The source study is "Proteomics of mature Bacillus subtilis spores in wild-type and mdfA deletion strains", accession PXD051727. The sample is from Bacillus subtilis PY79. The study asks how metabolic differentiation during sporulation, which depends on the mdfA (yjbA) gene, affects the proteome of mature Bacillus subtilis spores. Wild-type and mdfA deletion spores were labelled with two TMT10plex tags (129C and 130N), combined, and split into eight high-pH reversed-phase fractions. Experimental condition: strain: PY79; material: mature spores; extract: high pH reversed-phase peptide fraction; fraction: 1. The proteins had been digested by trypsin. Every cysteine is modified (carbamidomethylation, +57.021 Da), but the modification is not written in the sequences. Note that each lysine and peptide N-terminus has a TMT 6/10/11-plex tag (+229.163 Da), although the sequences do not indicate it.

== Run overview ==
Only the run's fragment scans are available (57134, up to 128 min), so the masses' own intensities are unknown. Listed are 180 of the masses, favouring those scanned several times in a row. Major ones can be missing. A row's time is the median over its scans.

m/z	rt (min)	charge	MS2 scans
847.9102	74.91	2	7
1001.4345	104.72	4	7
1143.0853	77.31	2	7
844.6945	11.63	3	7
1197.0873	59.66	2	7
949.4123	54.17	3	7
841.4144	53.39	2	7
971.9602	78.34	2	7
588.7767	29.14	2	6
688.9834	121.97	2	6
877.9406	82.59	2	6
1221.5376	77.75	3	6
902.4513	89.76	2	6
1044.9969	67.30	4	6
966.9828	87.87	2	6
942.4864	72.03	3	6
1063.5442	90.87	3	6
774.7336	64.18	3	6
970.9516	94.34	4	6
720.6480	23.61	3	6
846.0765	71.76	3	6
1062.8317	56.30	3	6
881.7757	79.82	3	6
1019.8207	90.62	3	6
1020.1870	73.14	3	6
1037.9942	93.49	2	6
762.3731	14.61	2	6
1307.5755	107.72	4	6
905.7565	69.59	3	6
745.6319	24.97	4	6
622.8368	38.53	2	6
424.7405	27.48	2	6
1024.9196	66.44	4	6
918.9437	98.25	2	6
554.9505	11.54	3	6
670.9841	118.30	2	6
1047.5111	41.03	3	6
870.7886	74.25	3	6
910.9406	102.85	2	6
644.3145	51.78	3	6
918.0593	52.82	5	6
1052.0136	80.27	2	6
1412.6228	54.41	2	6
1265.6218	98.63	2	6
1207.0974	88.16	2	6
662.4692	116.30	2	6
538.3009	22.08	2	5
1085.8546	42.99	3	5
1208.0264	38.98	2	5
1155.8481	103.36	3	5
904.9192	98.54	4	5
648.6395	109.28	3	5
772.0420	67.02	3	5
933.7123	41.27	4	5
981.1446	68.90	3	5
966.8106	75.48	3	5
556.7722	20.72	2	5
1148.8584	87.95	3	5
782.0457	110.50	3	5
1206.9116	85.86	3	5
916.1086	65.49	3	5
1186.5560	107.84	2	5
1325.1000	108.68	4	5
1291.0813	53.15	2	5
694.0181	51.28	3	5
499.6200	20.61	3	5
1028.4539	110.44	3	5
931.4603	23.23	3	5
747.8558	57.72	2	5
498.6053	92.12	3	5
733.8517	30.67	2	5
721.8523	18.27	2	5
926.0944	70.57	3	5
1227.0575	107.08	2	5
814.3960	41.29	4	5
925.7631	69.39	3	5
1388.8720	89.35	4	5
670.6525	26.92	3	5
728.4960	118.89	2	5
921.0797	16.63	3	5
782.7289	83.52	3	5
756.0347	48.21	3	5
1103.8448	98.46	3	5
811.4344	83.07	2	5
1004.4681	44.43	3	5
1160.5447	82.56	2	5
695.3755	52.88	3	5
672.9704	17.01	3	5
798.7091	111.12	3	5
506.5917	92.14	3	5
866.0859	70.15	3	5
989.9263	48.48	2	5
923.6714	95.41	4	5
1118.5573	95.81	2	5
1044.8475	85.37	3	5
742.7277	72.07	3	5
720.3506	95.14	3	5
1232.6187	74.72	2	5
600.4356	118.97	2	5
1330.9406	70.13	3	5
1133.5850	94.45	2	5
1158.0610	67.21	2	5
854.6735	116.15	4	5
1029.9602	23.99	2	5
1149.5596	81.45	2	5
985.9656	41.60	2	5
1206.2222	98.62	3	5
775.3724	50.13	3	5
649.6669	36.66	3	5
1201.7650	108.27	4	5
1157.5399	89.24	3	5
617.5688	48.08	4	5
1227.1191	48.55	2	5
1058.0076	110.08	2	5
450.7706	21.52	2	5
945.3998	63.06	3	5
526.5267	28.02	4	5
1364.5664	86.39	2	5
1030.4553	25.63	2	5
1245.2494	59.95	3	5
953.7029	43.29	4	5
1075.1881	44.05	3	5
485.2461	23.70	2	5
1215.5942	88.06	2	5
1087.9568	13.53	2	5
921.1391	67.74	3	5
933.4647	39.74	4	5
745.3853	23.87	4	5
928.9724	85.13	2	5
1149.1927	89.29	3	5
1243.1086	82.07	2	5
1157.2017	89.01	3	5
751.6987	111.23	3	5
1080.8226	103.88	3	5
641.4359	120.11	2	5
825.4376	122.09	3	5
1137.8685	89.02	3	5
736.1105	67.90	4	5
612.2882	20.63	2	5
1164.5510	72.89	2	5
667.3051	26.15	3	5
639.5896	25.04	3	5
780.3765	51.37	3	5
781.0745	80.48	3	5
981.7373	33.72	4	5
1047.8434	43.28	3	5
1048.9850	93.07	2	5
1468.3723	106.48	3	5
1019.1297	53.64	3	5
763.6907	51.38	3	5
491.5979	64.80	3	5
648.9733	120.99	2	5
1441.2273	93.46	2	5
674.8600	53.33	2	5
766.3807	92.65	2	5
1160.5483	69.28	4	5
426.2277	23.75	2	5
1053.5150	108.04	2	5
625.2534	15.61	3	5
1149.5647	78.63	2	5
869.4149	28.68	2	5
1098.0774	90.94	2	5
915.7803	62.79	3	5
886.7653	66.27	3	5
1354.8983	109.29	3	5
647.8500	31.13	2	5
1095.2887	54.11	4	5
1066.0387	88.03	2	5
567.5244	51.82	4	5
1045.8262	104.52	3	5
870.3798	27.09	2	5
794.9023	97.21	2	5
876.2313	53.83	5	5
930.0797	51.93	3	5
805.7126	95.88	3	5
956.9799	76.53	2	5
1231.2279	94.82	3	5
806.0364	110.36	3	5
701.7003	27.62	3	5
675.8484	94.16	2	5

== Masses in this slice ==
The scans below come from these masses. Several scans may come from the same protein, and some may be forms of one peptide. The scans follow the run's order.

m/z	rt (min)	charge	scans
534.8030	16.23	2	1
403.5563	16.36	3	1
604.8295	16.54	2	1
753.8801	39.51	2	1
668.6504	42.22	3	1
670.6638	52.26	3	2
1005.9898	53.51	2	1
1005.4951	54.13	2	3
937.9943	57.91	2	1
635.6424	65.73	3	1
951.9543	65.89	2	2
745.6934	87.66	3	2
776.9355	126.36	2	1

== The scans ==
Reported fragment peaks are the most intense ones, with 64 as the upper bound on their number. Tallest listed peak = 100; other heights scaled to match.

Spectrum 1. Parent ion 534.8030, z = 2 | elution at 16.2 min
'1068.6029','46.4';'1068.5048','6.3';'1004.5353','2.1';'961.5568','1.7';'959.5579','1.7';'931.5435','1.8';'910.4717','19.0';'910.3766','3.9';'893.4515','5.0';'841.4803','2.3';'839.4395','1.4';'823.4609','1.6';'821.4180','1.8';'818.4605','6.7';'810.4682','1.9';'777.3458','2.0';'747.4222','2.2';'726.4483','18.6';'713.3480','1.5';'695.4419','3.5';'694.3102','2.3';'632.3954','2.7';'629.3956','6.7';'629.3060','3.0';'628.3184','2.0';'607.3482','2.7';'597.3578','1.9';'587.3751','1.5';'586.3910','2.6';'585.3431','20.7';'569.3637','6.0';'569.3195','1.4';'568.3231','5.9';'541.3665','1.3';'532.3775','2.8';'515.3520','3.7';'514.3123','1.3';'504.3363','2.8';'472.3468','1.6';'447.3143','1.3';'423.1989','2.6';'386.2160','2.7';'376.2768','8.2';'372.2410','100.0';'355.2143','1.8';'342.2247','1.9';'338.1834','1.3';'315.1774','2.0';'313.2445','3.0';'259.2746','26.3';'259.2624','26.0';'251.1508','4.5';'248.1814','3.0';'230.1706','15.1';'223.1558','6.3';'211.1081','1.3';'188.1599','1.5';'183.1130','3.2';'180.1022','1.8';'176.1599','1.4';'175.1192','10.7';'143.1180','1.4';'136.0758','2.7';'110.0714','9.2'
ID: unknown

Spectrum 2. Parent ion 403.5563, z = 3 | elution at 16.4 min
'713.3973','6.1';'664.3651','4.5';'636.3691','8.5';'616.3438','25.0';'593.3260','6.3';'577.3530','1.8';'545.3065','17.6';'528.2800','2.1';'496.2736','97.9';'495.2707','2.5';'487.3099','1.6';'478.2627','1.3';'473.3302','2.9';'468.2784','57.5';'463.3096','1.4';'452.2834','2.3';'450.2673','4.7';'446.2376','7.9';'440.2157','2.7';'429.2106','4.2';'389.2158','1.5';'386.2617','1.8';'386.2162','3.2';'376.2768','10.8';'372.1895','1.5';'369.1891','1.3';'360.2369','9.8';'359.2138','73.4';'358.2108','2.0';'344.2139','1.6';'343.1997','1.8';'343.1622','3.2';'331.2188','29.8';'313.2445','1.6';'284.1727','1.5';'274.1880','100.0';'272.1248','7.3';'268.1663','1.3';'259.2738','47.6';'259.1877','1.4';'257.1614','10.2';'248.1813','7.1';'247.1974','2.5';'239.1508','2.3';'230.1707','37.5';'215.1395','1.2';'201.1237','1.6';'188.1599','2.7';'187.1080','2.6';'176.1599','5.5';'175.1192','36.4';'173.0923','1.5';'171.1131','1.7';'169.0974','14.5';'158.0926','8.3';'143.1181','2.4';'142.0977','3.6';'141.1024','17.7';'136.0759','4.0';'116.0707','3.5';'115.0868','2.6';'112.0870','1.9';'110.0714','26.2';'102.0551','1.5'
ID: EHPAVGDVR (99%)
Protein: Uncharacterized aminotransferase YhxA (yhxA, P33189)
Ion assignments: 102.0551 = imm(E), 110.0714 = imm(H), 112.0870 = imm(R-NH3), 141.1024 = internal-PA-CO, 143.1181 = internal-AV-CO, 158.0926 = y1-NH3, 169.0974 = internal-PA, 171.1131 = internal-AV, 175.1192 = y1, 230.1707 = tag ion, 257.1614 = y2-NH3, 268.1663 = internal-PAV, 272.1248 = internal-VGD, 274.1880 = y2, 331.2188 = a1, 343.1622 = internal-AVGD, 359.2138 = b1, 372.1895 = y3-NH3, 389.2158 = y3, 429.2106 = y4-NH3, 440.2157 = internal-PAVGD, 446.2376 = y4, 468.2784 = a2, 478.2627 = b2-H2O, 496.2736 = b2, 528.2800 = y5-NH3, 545.3065 = y5, 593.3260 = b3, 616.3438 = y6, 636.3691 = a4, 664.3651 = b4, 713.3973 = y7

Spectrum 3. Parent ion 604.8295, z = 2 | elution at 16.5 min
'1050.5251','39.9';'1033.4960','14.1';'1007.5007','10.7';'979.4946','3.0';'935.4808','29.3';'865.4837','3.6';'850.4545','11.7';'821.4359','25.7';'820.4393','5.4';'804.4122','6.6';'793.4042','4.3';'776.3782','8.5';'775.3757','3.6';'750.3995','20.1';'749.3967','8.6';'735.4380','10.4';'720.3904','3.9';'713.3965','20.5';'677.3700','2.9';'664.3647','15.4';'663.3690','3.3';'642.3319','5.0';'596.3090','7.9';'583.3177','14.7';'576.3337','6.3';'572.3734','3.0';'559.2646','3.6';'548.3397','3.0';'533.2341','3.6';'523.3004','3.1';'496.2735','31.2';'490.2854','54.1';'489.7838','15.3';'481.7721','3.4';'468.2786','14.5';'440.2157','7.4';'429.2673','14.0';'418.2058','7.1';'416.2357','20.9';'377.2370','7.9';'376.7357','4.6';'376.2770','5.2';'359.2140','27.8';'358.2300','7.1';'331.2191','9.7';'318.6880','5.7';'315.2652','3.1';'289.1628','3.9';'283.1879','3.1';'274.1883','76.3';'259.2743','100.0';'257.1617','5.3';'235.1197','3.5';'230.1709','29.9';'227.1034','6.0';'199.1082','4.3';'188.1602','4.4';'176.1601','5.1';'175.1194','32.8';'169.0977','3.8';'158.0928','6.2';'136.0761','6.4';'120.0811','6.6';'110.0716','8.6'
Same neutral mass as scan 2, at another charge and at about the same time. Shared peaks include that scan's b1, b2, b4, y1, y2 and y7.
ID: EHPAVGDVR (99%)
Protein: Uncharacterized aminotransferase YhxA (yhxA, P33189)
Ion assignments: 110.0716 = imm(H), 158.0928 = y1-NH3, 175.1194 = y1, 230.1709 = tag ion, 257.1617 = y2-NH3, 274.1883 = y2, 331.2191 = a1, 359.2140 = b1, 440.2157 = internal-PAVGD, 468.2786 = a2, 496.2735 = b2, 664.3647 = b4, 713.3965 = y7, 850.4545 = y8, 935.4808 = b7

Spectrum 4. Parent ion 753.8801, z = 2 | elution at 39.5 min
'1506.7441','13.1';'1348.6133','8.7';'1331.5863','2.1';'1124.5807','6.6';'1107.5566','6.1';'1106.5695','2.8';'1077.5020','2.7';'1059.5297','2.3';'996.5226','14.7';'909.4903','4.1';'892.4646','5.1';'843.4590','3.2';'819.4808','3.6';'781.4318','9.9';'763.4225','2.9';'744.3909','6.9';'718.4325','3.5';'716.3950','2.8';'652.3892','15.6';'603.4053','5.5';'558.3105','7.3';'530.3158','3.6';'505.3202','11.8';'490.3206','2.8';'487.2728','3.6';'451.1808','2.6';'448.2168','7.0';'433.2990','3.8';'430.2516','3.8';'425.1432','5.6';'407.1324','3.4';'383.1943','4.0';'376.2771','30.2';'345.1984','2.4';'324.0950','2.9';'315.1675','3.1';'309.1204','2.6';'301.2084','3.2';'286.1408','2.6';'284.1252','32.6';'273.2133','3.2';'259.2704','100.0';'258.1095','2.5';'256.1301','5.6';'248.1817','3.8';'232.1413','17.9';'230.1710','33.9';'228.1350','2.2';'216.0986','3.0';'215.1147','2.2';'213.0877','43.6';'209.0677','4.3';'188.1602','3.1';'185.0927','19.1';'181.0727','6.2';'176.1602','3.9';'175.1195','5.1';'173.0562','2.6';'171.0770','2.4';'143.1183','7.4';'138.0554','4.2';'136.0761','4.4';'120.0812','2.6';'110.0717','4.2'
ID: AEGAWVTDTDGR (90%)
Protein: Uncharacterized aminotransferase YhxA (yhxA, P33189)
Ion assignments: 175.1195 = y1, 215.1147 = y2-NH3, 230.1710 = tag ion, 232.1413 = y2, 273.2133 = a1, 301.2084 = b1, 430.2516 = b2, 448.2168 = y4, 487.2728 = b3, 530.3158 = a4, 558.3105 = b4, 716.3950 = a5, 744.3909 = b5, 843.4590 = b6, 1059.5297 = b8, 1077.5020 = y10, 1506.7441 = precursor

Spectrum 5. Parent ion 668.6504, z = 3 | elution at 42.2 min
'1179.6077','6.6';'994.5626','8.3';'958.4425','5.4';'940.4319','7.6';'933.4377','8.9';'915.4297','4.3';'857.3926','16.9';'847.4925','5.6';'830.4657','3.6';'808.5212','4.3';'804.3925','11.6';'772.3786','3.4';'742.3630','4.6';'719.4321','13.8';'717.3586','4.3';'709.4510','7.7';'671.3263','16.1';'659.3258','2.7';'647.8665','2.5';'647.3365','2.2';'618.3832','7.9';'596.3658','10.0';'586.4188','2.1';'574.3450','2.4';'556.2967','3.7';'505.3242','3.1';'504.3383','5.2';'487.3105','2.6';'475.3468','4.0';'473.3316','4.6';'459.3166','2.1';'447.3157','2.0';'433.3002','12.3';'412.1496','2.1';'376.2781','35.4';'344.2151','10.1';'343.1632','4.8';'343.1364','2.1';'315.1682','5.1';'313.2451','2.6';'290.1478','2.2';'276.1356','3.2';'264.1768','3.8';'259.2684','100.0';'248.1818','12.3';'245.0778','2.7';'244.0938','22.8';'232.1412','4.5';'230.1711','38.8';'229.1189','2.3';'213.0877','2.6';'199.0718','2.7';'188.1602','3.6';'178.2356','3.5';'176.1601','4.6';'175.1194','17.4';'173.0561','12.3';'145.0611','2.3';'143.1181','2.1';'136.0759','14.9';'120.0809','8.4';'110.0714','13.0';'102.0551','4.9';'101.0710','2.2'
ID: NPDDADTLESANEIDR (99%)
Protein: Uncharacterized aminotransferase YhxA (yhxA, P33189)
Ion assignments: 102.0551 = imm(E), 175.1194 = y1, 230.1711 = tag ion, 290.1478 = y2, 344.2151 = b1, 556.2967 = b3, 671.3263 = b4, 717.3586 = y6, 742.3630 = b5, 804.3925 = y7, 857.3926 = b6, 915.4297 = y8-H2O, 933.4377 = y8, 940.4319 = b7-H2O, 958.4425 = b7

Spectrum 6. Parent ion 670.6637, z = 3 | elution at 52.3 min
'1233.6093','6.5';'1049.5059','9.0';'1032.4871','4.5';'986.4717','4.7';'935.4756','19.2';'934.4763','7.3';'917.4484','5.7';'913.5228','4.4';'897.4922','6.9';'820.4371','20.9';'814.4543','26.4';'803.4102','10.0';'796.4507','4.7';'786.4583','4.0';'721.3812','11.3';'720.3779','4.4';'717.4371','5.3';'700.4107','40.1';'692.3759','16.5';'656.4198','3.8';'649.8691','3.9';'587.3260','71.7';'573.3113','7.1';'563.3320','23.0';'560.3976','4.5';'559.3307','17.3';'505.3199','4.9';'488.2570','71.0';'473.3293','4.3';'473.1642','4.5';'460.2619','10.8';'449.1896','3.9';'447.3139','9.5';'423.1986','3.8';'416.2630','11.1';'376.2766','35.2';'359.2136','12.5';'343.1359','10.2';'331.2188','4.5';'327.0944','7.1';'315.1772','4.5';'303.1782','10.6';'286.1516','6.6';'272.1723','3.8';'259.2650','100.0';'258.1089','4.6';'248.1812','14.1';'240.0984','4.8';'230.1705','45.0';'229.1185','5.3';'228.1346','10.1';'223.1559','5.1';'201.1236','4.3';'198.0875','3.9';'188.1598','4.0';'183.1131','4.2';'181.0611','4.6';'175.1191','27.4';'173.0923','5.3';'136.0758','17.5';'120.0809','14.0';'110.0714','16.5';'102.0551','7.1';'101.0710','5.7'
ID: EEVLNM(ox)N(deam)NQEFLQR (75%) or EEVLNM(ox)NN(deam)QEFLQR (10%)
Protein: UPF0637 protein YktB (yktB, Q45498)
Ion assignments for the first candidate: 101.0710 = imm(Q), 102.0551 = imm(E), 120.0809 = imm(F), 175.1191 = y1, 201.1236 = internal-EV-CO, 228.1346 = internal-LN, 229.1185 = internal-EV, 230.1705 = tag ion, 240.0984 = internal-QE-H2O, 258.1089 = internal-QE, 286.1516 = y2-NH3, 303.1782 = y2, 331.2188 = a1, 359.2136 = b1, 416.2630 = y3, 460.2619 = a2, 488.2570 = b2, 559.3307 = a3, 563.3320 = y4, 587.3260 = b3, 692.3759 = y5, 700.4107 = b4, 786.4583 = a5, 796.4507 = b5-H2O, 803.4102 = y6-NH3, 814.4543 = b5, 820.4371 = y6, 897.4922 = b6-CH4SO, 917.4484 = y7-NH3, 934.4763 = y7, 1032.4871 = y8-NH3, 1049.5059 = y8

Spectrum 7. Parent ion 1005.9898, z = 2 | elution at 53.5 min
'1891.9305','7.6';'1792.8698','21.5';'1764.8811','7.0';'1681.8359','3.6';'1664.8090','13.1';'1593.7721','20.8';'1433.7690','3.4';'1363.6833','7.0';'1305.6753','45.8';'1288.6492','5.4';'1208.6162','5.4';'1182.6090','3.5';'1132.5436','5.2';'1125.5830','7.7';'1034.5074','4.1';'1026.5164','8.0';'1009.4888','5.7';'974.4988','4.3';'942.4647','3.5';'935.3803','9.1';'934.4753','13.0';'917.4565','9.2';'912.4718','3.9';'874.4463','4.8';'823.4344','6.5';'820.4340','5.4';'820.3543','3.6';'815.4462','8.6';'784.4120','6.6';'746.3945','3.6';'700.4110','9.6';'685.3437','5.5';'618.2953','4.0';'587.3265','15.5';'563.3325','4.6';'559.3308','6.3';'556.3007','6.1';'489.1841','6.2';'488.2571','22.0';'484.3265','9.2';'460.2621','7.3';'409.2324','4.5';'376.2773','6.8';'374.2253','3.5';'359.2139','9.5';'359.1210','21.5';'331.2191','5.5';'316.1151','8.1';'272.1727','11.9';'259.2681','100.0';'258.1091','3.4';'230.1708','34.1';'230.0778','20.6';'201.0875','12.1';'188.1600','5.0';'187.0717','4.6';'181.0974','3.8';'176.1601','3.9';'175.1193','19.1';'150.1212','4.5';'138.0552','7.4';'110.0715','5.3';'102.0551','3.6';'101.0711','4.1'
ID: EEVLN(deam)M(ox)N(deam)NQEFLQR (55%) or EEVLNM(ox)N(deam)NQEFLQR picked at isotope +1 (40%)
Protein: UPF0637 protein YktB (yktB, Q45498)
Ion assignments for the first candidate: 101.0711 = imm(Q), 102.0551 = imm(E), 175.1193 = y1, 230.1708 = tag ion, 331.2191 = a1, 359.2139 = b1, 460.2621 = a2, 488.2571 = b2, 559.3308 = a3, 563.3325 = y4, 587.3265 = b3, 700.4110 = b4, 820.4340 = y6, 917.4565 = y7-NH3, 934.4753 = y7, 1132.5436 = y9-CH4SO

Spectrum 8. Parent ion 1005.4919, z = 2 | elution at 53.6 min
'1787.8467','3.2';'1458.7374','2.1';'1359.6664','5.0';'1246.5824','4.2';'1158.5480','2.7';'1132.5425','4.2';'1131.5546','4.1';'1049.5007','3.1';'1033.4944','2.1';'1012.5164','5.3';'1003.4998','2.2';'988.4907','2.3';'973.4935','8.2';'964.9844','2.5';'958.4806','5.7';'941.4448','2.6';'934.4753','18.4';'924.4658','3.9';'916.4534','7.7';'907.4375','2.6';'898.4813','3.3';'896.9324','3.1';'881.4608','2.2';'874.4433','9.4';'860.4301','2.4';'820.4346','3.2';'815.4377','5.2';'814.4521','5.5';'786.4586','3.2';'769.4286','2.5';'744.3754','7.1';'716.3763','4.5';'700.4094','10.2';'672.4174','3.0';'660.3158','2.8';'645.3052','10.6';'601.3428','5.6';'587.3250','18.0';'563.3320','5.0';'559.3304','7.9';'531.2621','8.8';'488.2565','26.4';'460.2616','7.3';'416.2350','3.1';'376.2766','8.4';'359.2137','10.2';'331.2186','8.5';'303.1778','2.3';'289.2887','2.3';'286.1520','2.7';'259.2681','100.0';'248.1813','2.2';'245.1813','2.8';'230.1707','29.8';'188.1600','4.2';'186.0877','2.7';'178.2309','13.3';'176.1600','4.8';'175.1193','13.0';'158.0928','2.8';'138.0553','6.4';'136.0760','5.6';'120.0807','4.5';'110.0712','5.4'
ID: EEVLNM(ox)N(deam)NQEFLQR (85%)
Protein: UPF0637 protein YktB (yktB, Q45498)
Ion assignments: 120.0807 = imm(F), 158.0928 = y1-NH3, 175.1193 = y1, 230.1707 = tag ion, 286.1520 = y2-NH3, 303.1778 = y2, 331.2186 = a1, 359.2137 = b1, 460.2616 = a2, 488.2565 = b2, 559.3304 = a3, 563.3320 = y4, 587.3250 = b3, 672.4174 = a4, 700.4094 = b4, 786.4586 = a5, 814.4521 = b5, 820.4346 = y6, 934.4753 = y7, 973.4935 = precursor-CH4SO++, 1012.5164 = b7-CH4SO, 1049.5007 = y8, 1132.5425 = y9-CH4SO, 1246.5824 = y10-CH4SO, 1359.6664 = y11-CH4SO, 1458.7374 = y12-CH4SO

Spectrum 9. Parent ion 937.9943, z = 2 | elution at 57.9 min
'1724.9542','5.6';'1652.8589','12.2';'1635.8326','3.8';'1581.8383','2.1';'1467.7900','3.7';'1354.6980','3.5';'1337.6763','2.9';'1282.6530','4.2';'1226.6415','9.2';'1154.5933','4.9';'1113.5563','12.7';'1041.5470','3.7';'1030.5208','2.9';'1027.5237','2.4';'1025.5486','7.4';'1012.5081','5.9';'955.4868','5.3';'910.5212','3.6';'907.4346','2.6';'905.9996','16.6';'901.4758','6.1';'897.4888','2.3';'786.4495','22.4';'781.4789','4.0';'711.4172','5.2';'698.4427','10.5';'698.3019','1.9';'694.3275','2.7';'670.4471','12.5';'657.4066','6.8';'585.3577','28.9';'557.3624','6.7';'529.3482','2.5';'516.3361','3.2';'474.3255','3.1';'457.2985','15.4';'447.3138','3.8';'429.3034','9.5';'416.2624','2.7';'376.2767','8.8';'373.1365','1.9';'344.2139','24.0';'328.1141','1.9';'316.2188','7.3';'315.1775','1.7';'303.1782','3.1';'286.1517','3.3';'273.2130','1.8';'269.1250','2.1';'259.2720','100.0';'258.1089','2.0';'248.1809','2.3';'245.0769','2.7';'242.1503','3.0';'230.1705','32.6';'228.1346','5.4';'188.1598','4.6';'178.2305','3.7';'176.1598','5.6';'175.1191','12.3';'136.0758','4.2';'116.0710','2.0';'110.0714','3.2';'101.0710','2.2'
ID: NLQIM(ox)EDEQLIQR (99%)
Protein: Uncharacterized aminotransferase YhxA (yhxA, P33189)
Ion assignments: 101.0710 = imm(Q), 175.1191 = y1, 230.1705 = tag ion, 286.1517 = y2-NH3, 303.1782 = y2, 316.2188 = a1, 344.2139 = b1, 373.1365 = internal-DEQ, 416.2624 = y3, 429.3034 = a2, 457.2985 = b2, 529.3482 = y4, 557.3624 = a3, 585.3577 = b3, 657.4066 = y5, 670.4471 = a4, 698.4427 = b4, 781.4789 = b5-CH4SO, 786.4495 = y6, 901.4758 = y7, 905.9996 = precursor-CH4SO++, 910.5212 = b6-CH4SO, 1012.5081 = y8-H2O, 1025.5486 = b7-CH4SO, 1030.5208 = y8, 1113.5563 = y9-CH4SO, 1154.5933 = b8-CH4SO, 1226.6415 = y10-CH4SO, 1282.6530 = b9-CH4SO, 1354.6980 = y11-CH4SO, 1467.7900 = y12-CH4SO

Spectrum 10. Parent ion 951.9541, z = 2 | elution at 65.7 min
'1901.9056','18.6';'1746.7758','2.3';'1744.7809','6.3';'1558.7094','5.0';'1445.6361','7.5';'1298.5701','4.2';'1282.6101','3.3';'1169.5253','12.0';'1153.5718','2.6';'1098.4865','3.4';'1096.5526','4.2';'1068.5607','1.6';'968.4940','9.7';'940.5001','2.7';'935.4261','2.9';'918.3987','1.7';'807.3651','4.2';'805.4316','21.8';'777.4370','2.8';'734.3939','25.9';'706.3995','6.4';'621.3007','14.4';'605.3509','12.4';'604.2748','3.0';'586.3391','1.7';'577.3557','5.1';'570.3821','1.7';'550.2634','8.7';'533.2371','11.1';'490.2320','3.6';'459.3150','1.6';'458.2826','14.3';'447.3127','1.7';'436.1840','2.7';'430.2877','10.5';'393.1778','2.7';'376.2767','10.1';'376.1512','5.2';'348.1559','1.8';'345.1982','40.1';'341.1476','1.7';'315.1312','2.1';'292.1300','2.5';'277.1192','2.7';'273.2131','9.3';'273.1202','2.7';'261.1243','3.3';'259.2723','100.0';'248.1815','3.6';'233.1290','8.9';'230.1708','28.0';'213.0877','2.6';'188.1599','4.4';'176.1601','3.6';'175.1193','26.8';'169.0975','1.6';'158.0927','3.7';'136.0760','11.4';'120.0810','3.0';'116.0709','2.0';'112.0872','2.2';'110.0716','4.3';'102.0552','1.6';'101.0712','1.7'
ID: DIFEAYQGEAPYDR (99%)
Protein: Uncharacterized aminotransferase YhxA (yhxA, P33189)
Ion assignments: 101.0712 = imm(Q), 102.0552 = imm(E), 112.0872 = imm(R-NH3), 120.0810 = imm(F), 136.0760 = imm(Y), 158.0927 = y1-NH3, 169.0975 = internal-AP, 175.1193 = y1, 230.1708 = tag ion, 233.1290 = internal-PY-CO, 261.1243 = internal-PY, 273.1202 = y2-NH3, 277.1192 = internal-FE, 292.1300 = internal-YQ, 315.1312 = internal-QGE, 345.1982 = b1, 348.1559 = internal-FEA, 376.1512 = internal-PYD, 430.2877 = a2, 436.1840 = y3-NH3, 458.2826 = b2, 533.2371 = y4-NH3, 550.2634 = y4, 577.3557 = a3, 604.2748 = y5-NH3, 605.3509 = b3, 621.3007 = y5, 706.3995 = a4, 734.3939 = b4, 777.4370 = a5, 805.4316 = b5, 807.3651 = y7, 918.3987 = y8-NH3, 935.4261 = y8, 940.5001 = a6, 968.4940 = b6, 1068.5607 = a7, 1096.5526 = b7, 1098.4865 = y9, 1153.5718 = b8, 1169.5253 = y10, 1282.6101 = b9, 1298.5701 = y11, 1445.6361 = y12, 1558.7094 = y13

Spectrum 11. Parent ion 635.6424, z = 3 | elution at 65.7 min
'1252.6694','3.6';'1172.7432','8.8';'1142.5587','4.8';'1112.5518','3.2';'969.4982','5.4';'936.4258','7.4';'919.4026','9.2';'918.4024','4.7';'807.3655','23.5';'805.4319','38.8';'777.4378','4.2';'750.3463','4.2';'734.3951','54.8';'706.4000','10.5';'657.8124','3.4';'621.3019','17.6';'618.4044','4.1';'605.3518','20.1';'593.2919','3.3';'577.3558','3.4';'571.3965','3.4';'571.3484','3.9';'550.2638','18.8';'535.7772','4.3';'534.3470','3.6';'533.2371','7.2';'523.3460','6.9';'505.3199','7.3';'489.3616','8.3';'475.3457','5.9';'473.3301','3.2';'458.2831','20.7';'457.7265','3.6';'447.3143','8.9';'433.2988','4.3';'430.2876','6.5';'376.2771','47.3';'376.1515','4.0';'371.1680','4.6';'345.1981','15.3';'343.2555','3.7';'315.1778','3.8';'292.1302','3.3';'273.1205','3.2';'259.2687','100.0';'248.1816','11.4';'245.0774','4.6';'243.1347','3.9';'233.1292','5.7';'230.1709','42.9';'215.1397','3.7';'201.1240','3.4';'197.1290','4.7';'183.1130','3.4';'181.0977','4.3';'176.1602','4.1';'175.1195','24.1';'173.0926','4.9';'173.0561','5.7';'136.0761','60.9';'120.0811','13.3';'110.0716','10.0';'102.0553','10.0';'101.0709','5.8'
ID: DIFEAYQGEAPYDR picked at isotope +2 (99%)
Protein: Uncharacterized aminotransferase YhxA (yhxA, P33189)
Ion assignments: 101.0709 = imm(Q), 102.0553 = imm(E), 120.0811 = imm(F), 136.0761 = imm(Y), 175.1195 = y1, 230.1709 = tag ion, 273.1205 = y2-NH3, 292.1302 = internal-YQ, 345.1981 = b1, 376.1515 = internal-PYD, 430.2876 = a2, 458.2831 = b2, 533.2371 = y4-NH3, 550.2638 = y4, 577.3558 = a3, 605.3518 = b3, 621.3019 = y5, 706.4000 = a4, 734.3951 = b4, 750.3463 = y6, 777.4378 = a5, 805.4319 = b5, 807.3655 = y7, 918.4024 = y8-NH3, 919.4026 = y8-NH3 13C

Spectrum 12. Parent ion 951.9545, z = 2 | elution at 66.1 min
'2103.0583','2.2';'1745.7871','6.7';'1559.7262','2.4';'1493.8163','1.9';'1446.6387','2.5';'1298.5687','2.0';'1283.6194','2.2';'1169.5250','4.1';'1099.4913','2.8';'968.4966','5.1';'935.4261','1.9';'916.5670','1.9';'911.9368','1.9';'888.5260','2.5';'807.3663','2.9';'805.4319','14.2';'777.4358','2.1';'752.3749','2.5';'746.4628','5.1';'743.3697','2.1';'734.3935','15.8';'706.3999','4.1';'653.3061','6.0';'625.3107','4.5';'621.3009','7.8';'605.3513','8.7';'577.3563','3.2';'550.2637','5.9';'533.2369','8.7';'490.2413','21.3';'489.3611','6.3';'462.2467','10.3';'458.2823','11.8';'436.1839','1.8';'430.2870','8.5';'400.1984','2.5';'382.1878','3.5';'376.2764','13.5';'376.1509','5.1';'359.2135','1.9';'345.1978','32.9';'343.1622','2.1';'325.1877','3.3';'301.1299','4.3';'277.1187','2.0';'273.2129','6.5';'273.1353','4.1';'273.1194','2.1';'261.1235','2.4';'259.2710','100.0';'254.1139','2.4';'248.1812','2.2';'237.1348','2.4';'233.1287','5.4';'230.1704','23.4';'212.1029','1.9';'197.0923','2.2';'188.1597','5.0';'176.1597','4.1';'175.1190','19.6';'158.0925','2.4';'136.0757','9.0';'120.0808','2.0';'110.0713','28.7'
The same precursor as scan 10 and at about the same time. Recurring here: that scan's b6, y1, y4, y5, y7, y8, y10 and y11.
ID: DIFEAYQGEAPYDR (99%)
Protein: Uncharacterized aminotransferase YhxA (yhxA, P33189)
Ion assignments: 120.0808 = imm(F), 136.0757 = imm(Y), 158.0925 = y1-NH3, 175.1190 = y1, 230.1704 = tag ion, 273.1194 = y2-NH3, 345.1978 = b1, 376.1509 = internal-PYD, 430.2870 = a2, 436.1839 = y3-NH3, 458.2823 = b2, 533.2369 = y4-NH3, 550.2637 = y4, 577.3563 = a3, 605.3513 = b3, 621.3009 = y5, 706.3999 = a4, 734.3935 = b4, 777.4358 = a5, 805.4319 = b5, 807.3663 = y7, 935.4261 = y8, 968.4966 = b6, 1169.5250 = y10, 1298.5687 = y11

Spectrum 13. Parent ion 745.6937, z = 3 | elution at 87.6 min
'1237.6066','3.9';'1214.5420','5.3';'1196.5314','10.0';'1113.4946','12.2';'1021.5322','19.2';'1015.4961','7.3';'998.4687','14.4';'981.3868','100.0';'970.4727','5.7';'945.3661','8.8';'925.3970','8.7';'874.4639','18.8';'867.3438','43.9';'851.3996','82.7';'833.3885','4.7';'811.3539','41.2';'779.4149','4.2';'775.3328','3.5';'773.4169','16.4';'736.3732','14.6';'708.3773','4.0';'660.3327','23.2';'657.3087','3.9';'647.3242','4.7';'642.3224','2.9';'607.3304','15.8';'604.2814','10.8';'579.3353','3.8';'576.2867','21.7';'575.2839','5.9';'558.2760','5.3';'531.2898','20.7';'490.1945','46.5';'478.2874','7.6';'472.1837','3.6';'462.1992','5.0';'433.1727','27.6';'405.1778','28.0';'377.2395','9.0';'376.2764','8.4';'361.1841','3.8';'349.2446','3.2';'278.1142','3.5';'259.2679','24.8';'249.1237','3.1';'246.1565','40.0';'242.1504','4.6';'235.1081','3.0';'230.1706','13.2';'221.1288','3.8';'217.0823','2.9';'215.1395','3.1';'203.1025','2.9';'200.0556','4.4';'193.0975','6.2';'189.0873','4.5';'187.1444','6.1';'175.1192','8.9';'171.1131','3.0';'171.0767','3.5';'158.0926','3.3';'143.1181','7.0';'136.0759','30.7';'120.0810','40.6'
ID: FTEEDFN(deam)TFTIEGLDAR (99%)
Protein: UPF0637 protein YktB (yktB, Q45498)
Ion assignments: 120.0810 = imm(F), 143.1181 = internal-GL-CO, 158.0926 = y1-NH3, 171.1131 = internal-GL, 175.1192 = y1, 187.1444 = internal-TI-CO, 189.0873 = internal-N(deam)T-CO, 215.1395 = internal-TI, 217.0823 = internal-N(deam)T, 221.1288 = internal-TF-CO, 230.1706 = tag ion, 246.1565 = y2, 249.1237 = internal-TF, 349.2446 = a1, 361.1841 = y3, 377.2395 = b1, 478.2874 = b2, 531.2898 = y5, 579.3353 = a3, 607.3304 = b3, 642.3224 = y6-H2O, 660.3327 = y6, 708.3773 = a4, 736.3732 = b4, 773.4169 = y7, 833.3885 = b5-H2O, 851.3996 = b5, 874.4639 = y8, 970.4727 = a6, 998.4687 = b6, 1021.5322 = y9, 1113.4946 = b7, 1196.5314 = b8-H2O, 1214.5420 = b8, 1237.6066 = y11

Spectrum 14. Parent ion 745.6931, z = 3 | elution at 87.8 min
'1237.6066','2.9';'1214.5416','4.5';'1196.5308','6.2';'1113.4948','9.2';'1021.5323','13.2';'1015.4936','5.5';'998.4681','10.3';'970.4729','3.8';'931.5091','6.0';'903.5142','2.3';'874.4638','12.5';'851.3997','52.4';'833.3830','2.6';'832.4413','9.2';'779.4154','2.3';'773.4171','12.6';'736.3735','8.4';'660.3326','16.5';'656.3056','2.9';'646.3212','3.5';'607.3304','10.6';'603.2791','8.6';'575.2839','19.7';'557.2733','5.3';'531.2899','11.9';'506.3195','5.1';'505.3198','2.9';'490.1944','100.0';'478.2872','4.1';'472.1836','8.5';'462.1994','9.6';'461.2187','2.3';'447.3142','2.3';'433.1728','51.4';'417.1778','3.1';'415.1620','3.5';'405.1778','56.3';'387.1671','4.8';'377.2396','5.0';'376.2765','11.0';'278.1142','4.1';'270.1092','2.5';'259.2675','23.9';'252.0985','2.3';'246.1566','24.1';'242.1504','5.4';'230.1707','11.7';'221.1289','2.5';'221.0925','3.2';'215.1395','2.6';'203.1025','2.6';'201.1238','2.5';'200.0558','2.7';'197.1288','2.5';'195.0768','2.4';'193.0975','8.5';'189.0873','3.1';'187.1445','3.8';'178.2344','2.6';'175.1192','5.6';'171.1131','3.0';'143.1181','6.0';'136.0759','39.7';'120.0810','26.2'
The same precursor as scan 13 and at about the same time. Shared peaks include that scan's y1, y2, y5, y6, y7, y8, y9 and y11.
ID: FTEEDFN(deam)TFTIEGLDAR (99%)
Protein: UPF0637 protein YktB (yktB, Q45498)
Ion assignments: 120.0810 = imm(F), 175.1192 = y1, 230.1707 = tag ion, 246.1566 = y2, 377.2396 = b1, 478.2872 = b2, 531.2899 = y5, 607.3304 = b3, 660.3326 = y6, 736.3735 = b4, 773.4171 = y7, 833.3830 = b5-H2O, 851.3997 = b5, 874.4638 = y8, 970.4729 = a6, 998.4681 = b6, 1021.5323 = y9, 1113.4948 = b7, 1196.5308 = b8-H2O, 1214.5416 = b8, 1237.6066 = y11

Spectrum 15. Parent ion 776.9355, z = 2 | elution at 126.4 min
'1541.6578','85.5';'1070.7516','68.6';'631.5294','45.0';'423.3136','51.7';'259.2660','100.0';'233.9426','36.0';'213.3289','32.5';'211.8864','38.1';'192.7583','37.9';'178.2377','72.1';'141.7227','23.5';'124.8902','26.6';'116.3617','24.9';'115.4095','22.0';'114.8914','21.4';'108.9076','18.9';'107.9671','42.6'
ID: unknown

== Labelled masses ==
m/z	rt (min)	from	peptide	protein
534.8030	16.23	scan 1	unknown	-
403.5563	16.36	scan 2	EHPAVGDVR	yhxA
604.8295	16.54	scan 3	EHPAVGDVR	yhxA
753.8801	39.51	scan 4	AEGAWVTDTDGR	yhxA
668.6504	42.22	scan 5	NPDDADTLESANEIDR	yhxA
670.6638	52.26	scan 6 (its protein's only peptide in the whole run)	EEVLNM(ox)N(deam)NQEFLQR (uncertain)	yktB (rests on one peptide)
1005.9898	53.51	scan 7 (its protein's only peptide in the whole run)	EEVLN(deam)M(ox)N(deam)NQEFLQR (modification uncertain)	yktB (rests on one peptide)
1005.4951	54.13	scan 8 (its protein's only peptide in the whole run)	EEVLNM(ox)N(deam)NQEFLQR	yktB (rests on one peptide)
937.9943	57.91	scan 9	NLQIM(ox)EDEQLIQR	yhxA
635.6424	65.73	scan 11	DIFEAYQGEAPYDR picked at isotope +2	yhxA
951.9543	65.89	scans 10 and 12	DIFEAYQGEAPYDR	yhxA
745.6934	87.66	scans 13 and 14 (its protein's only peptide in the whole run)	FTEEDFN(deam)TFTIEGLDAR	yktB (rests on one peptide)
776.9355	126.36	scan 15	unknown	-

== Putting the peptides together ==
- Scans 2, 3, 4, 5, 9, 10, 11 and 12: 5 peptides of Uncharacterized aminotransferase YhxA (yhxA, P33189). These scans cover residues 41-52, 190-205, 300-313, 333-345 and 362-370 of its 450 residues.
- Scans 6, 7, 8, 13 and 14: 2 peptides of UPF0637 protein YktB (yktB, Q45498). These scans cover residues 6-22 and 178-191 of its 212 residues.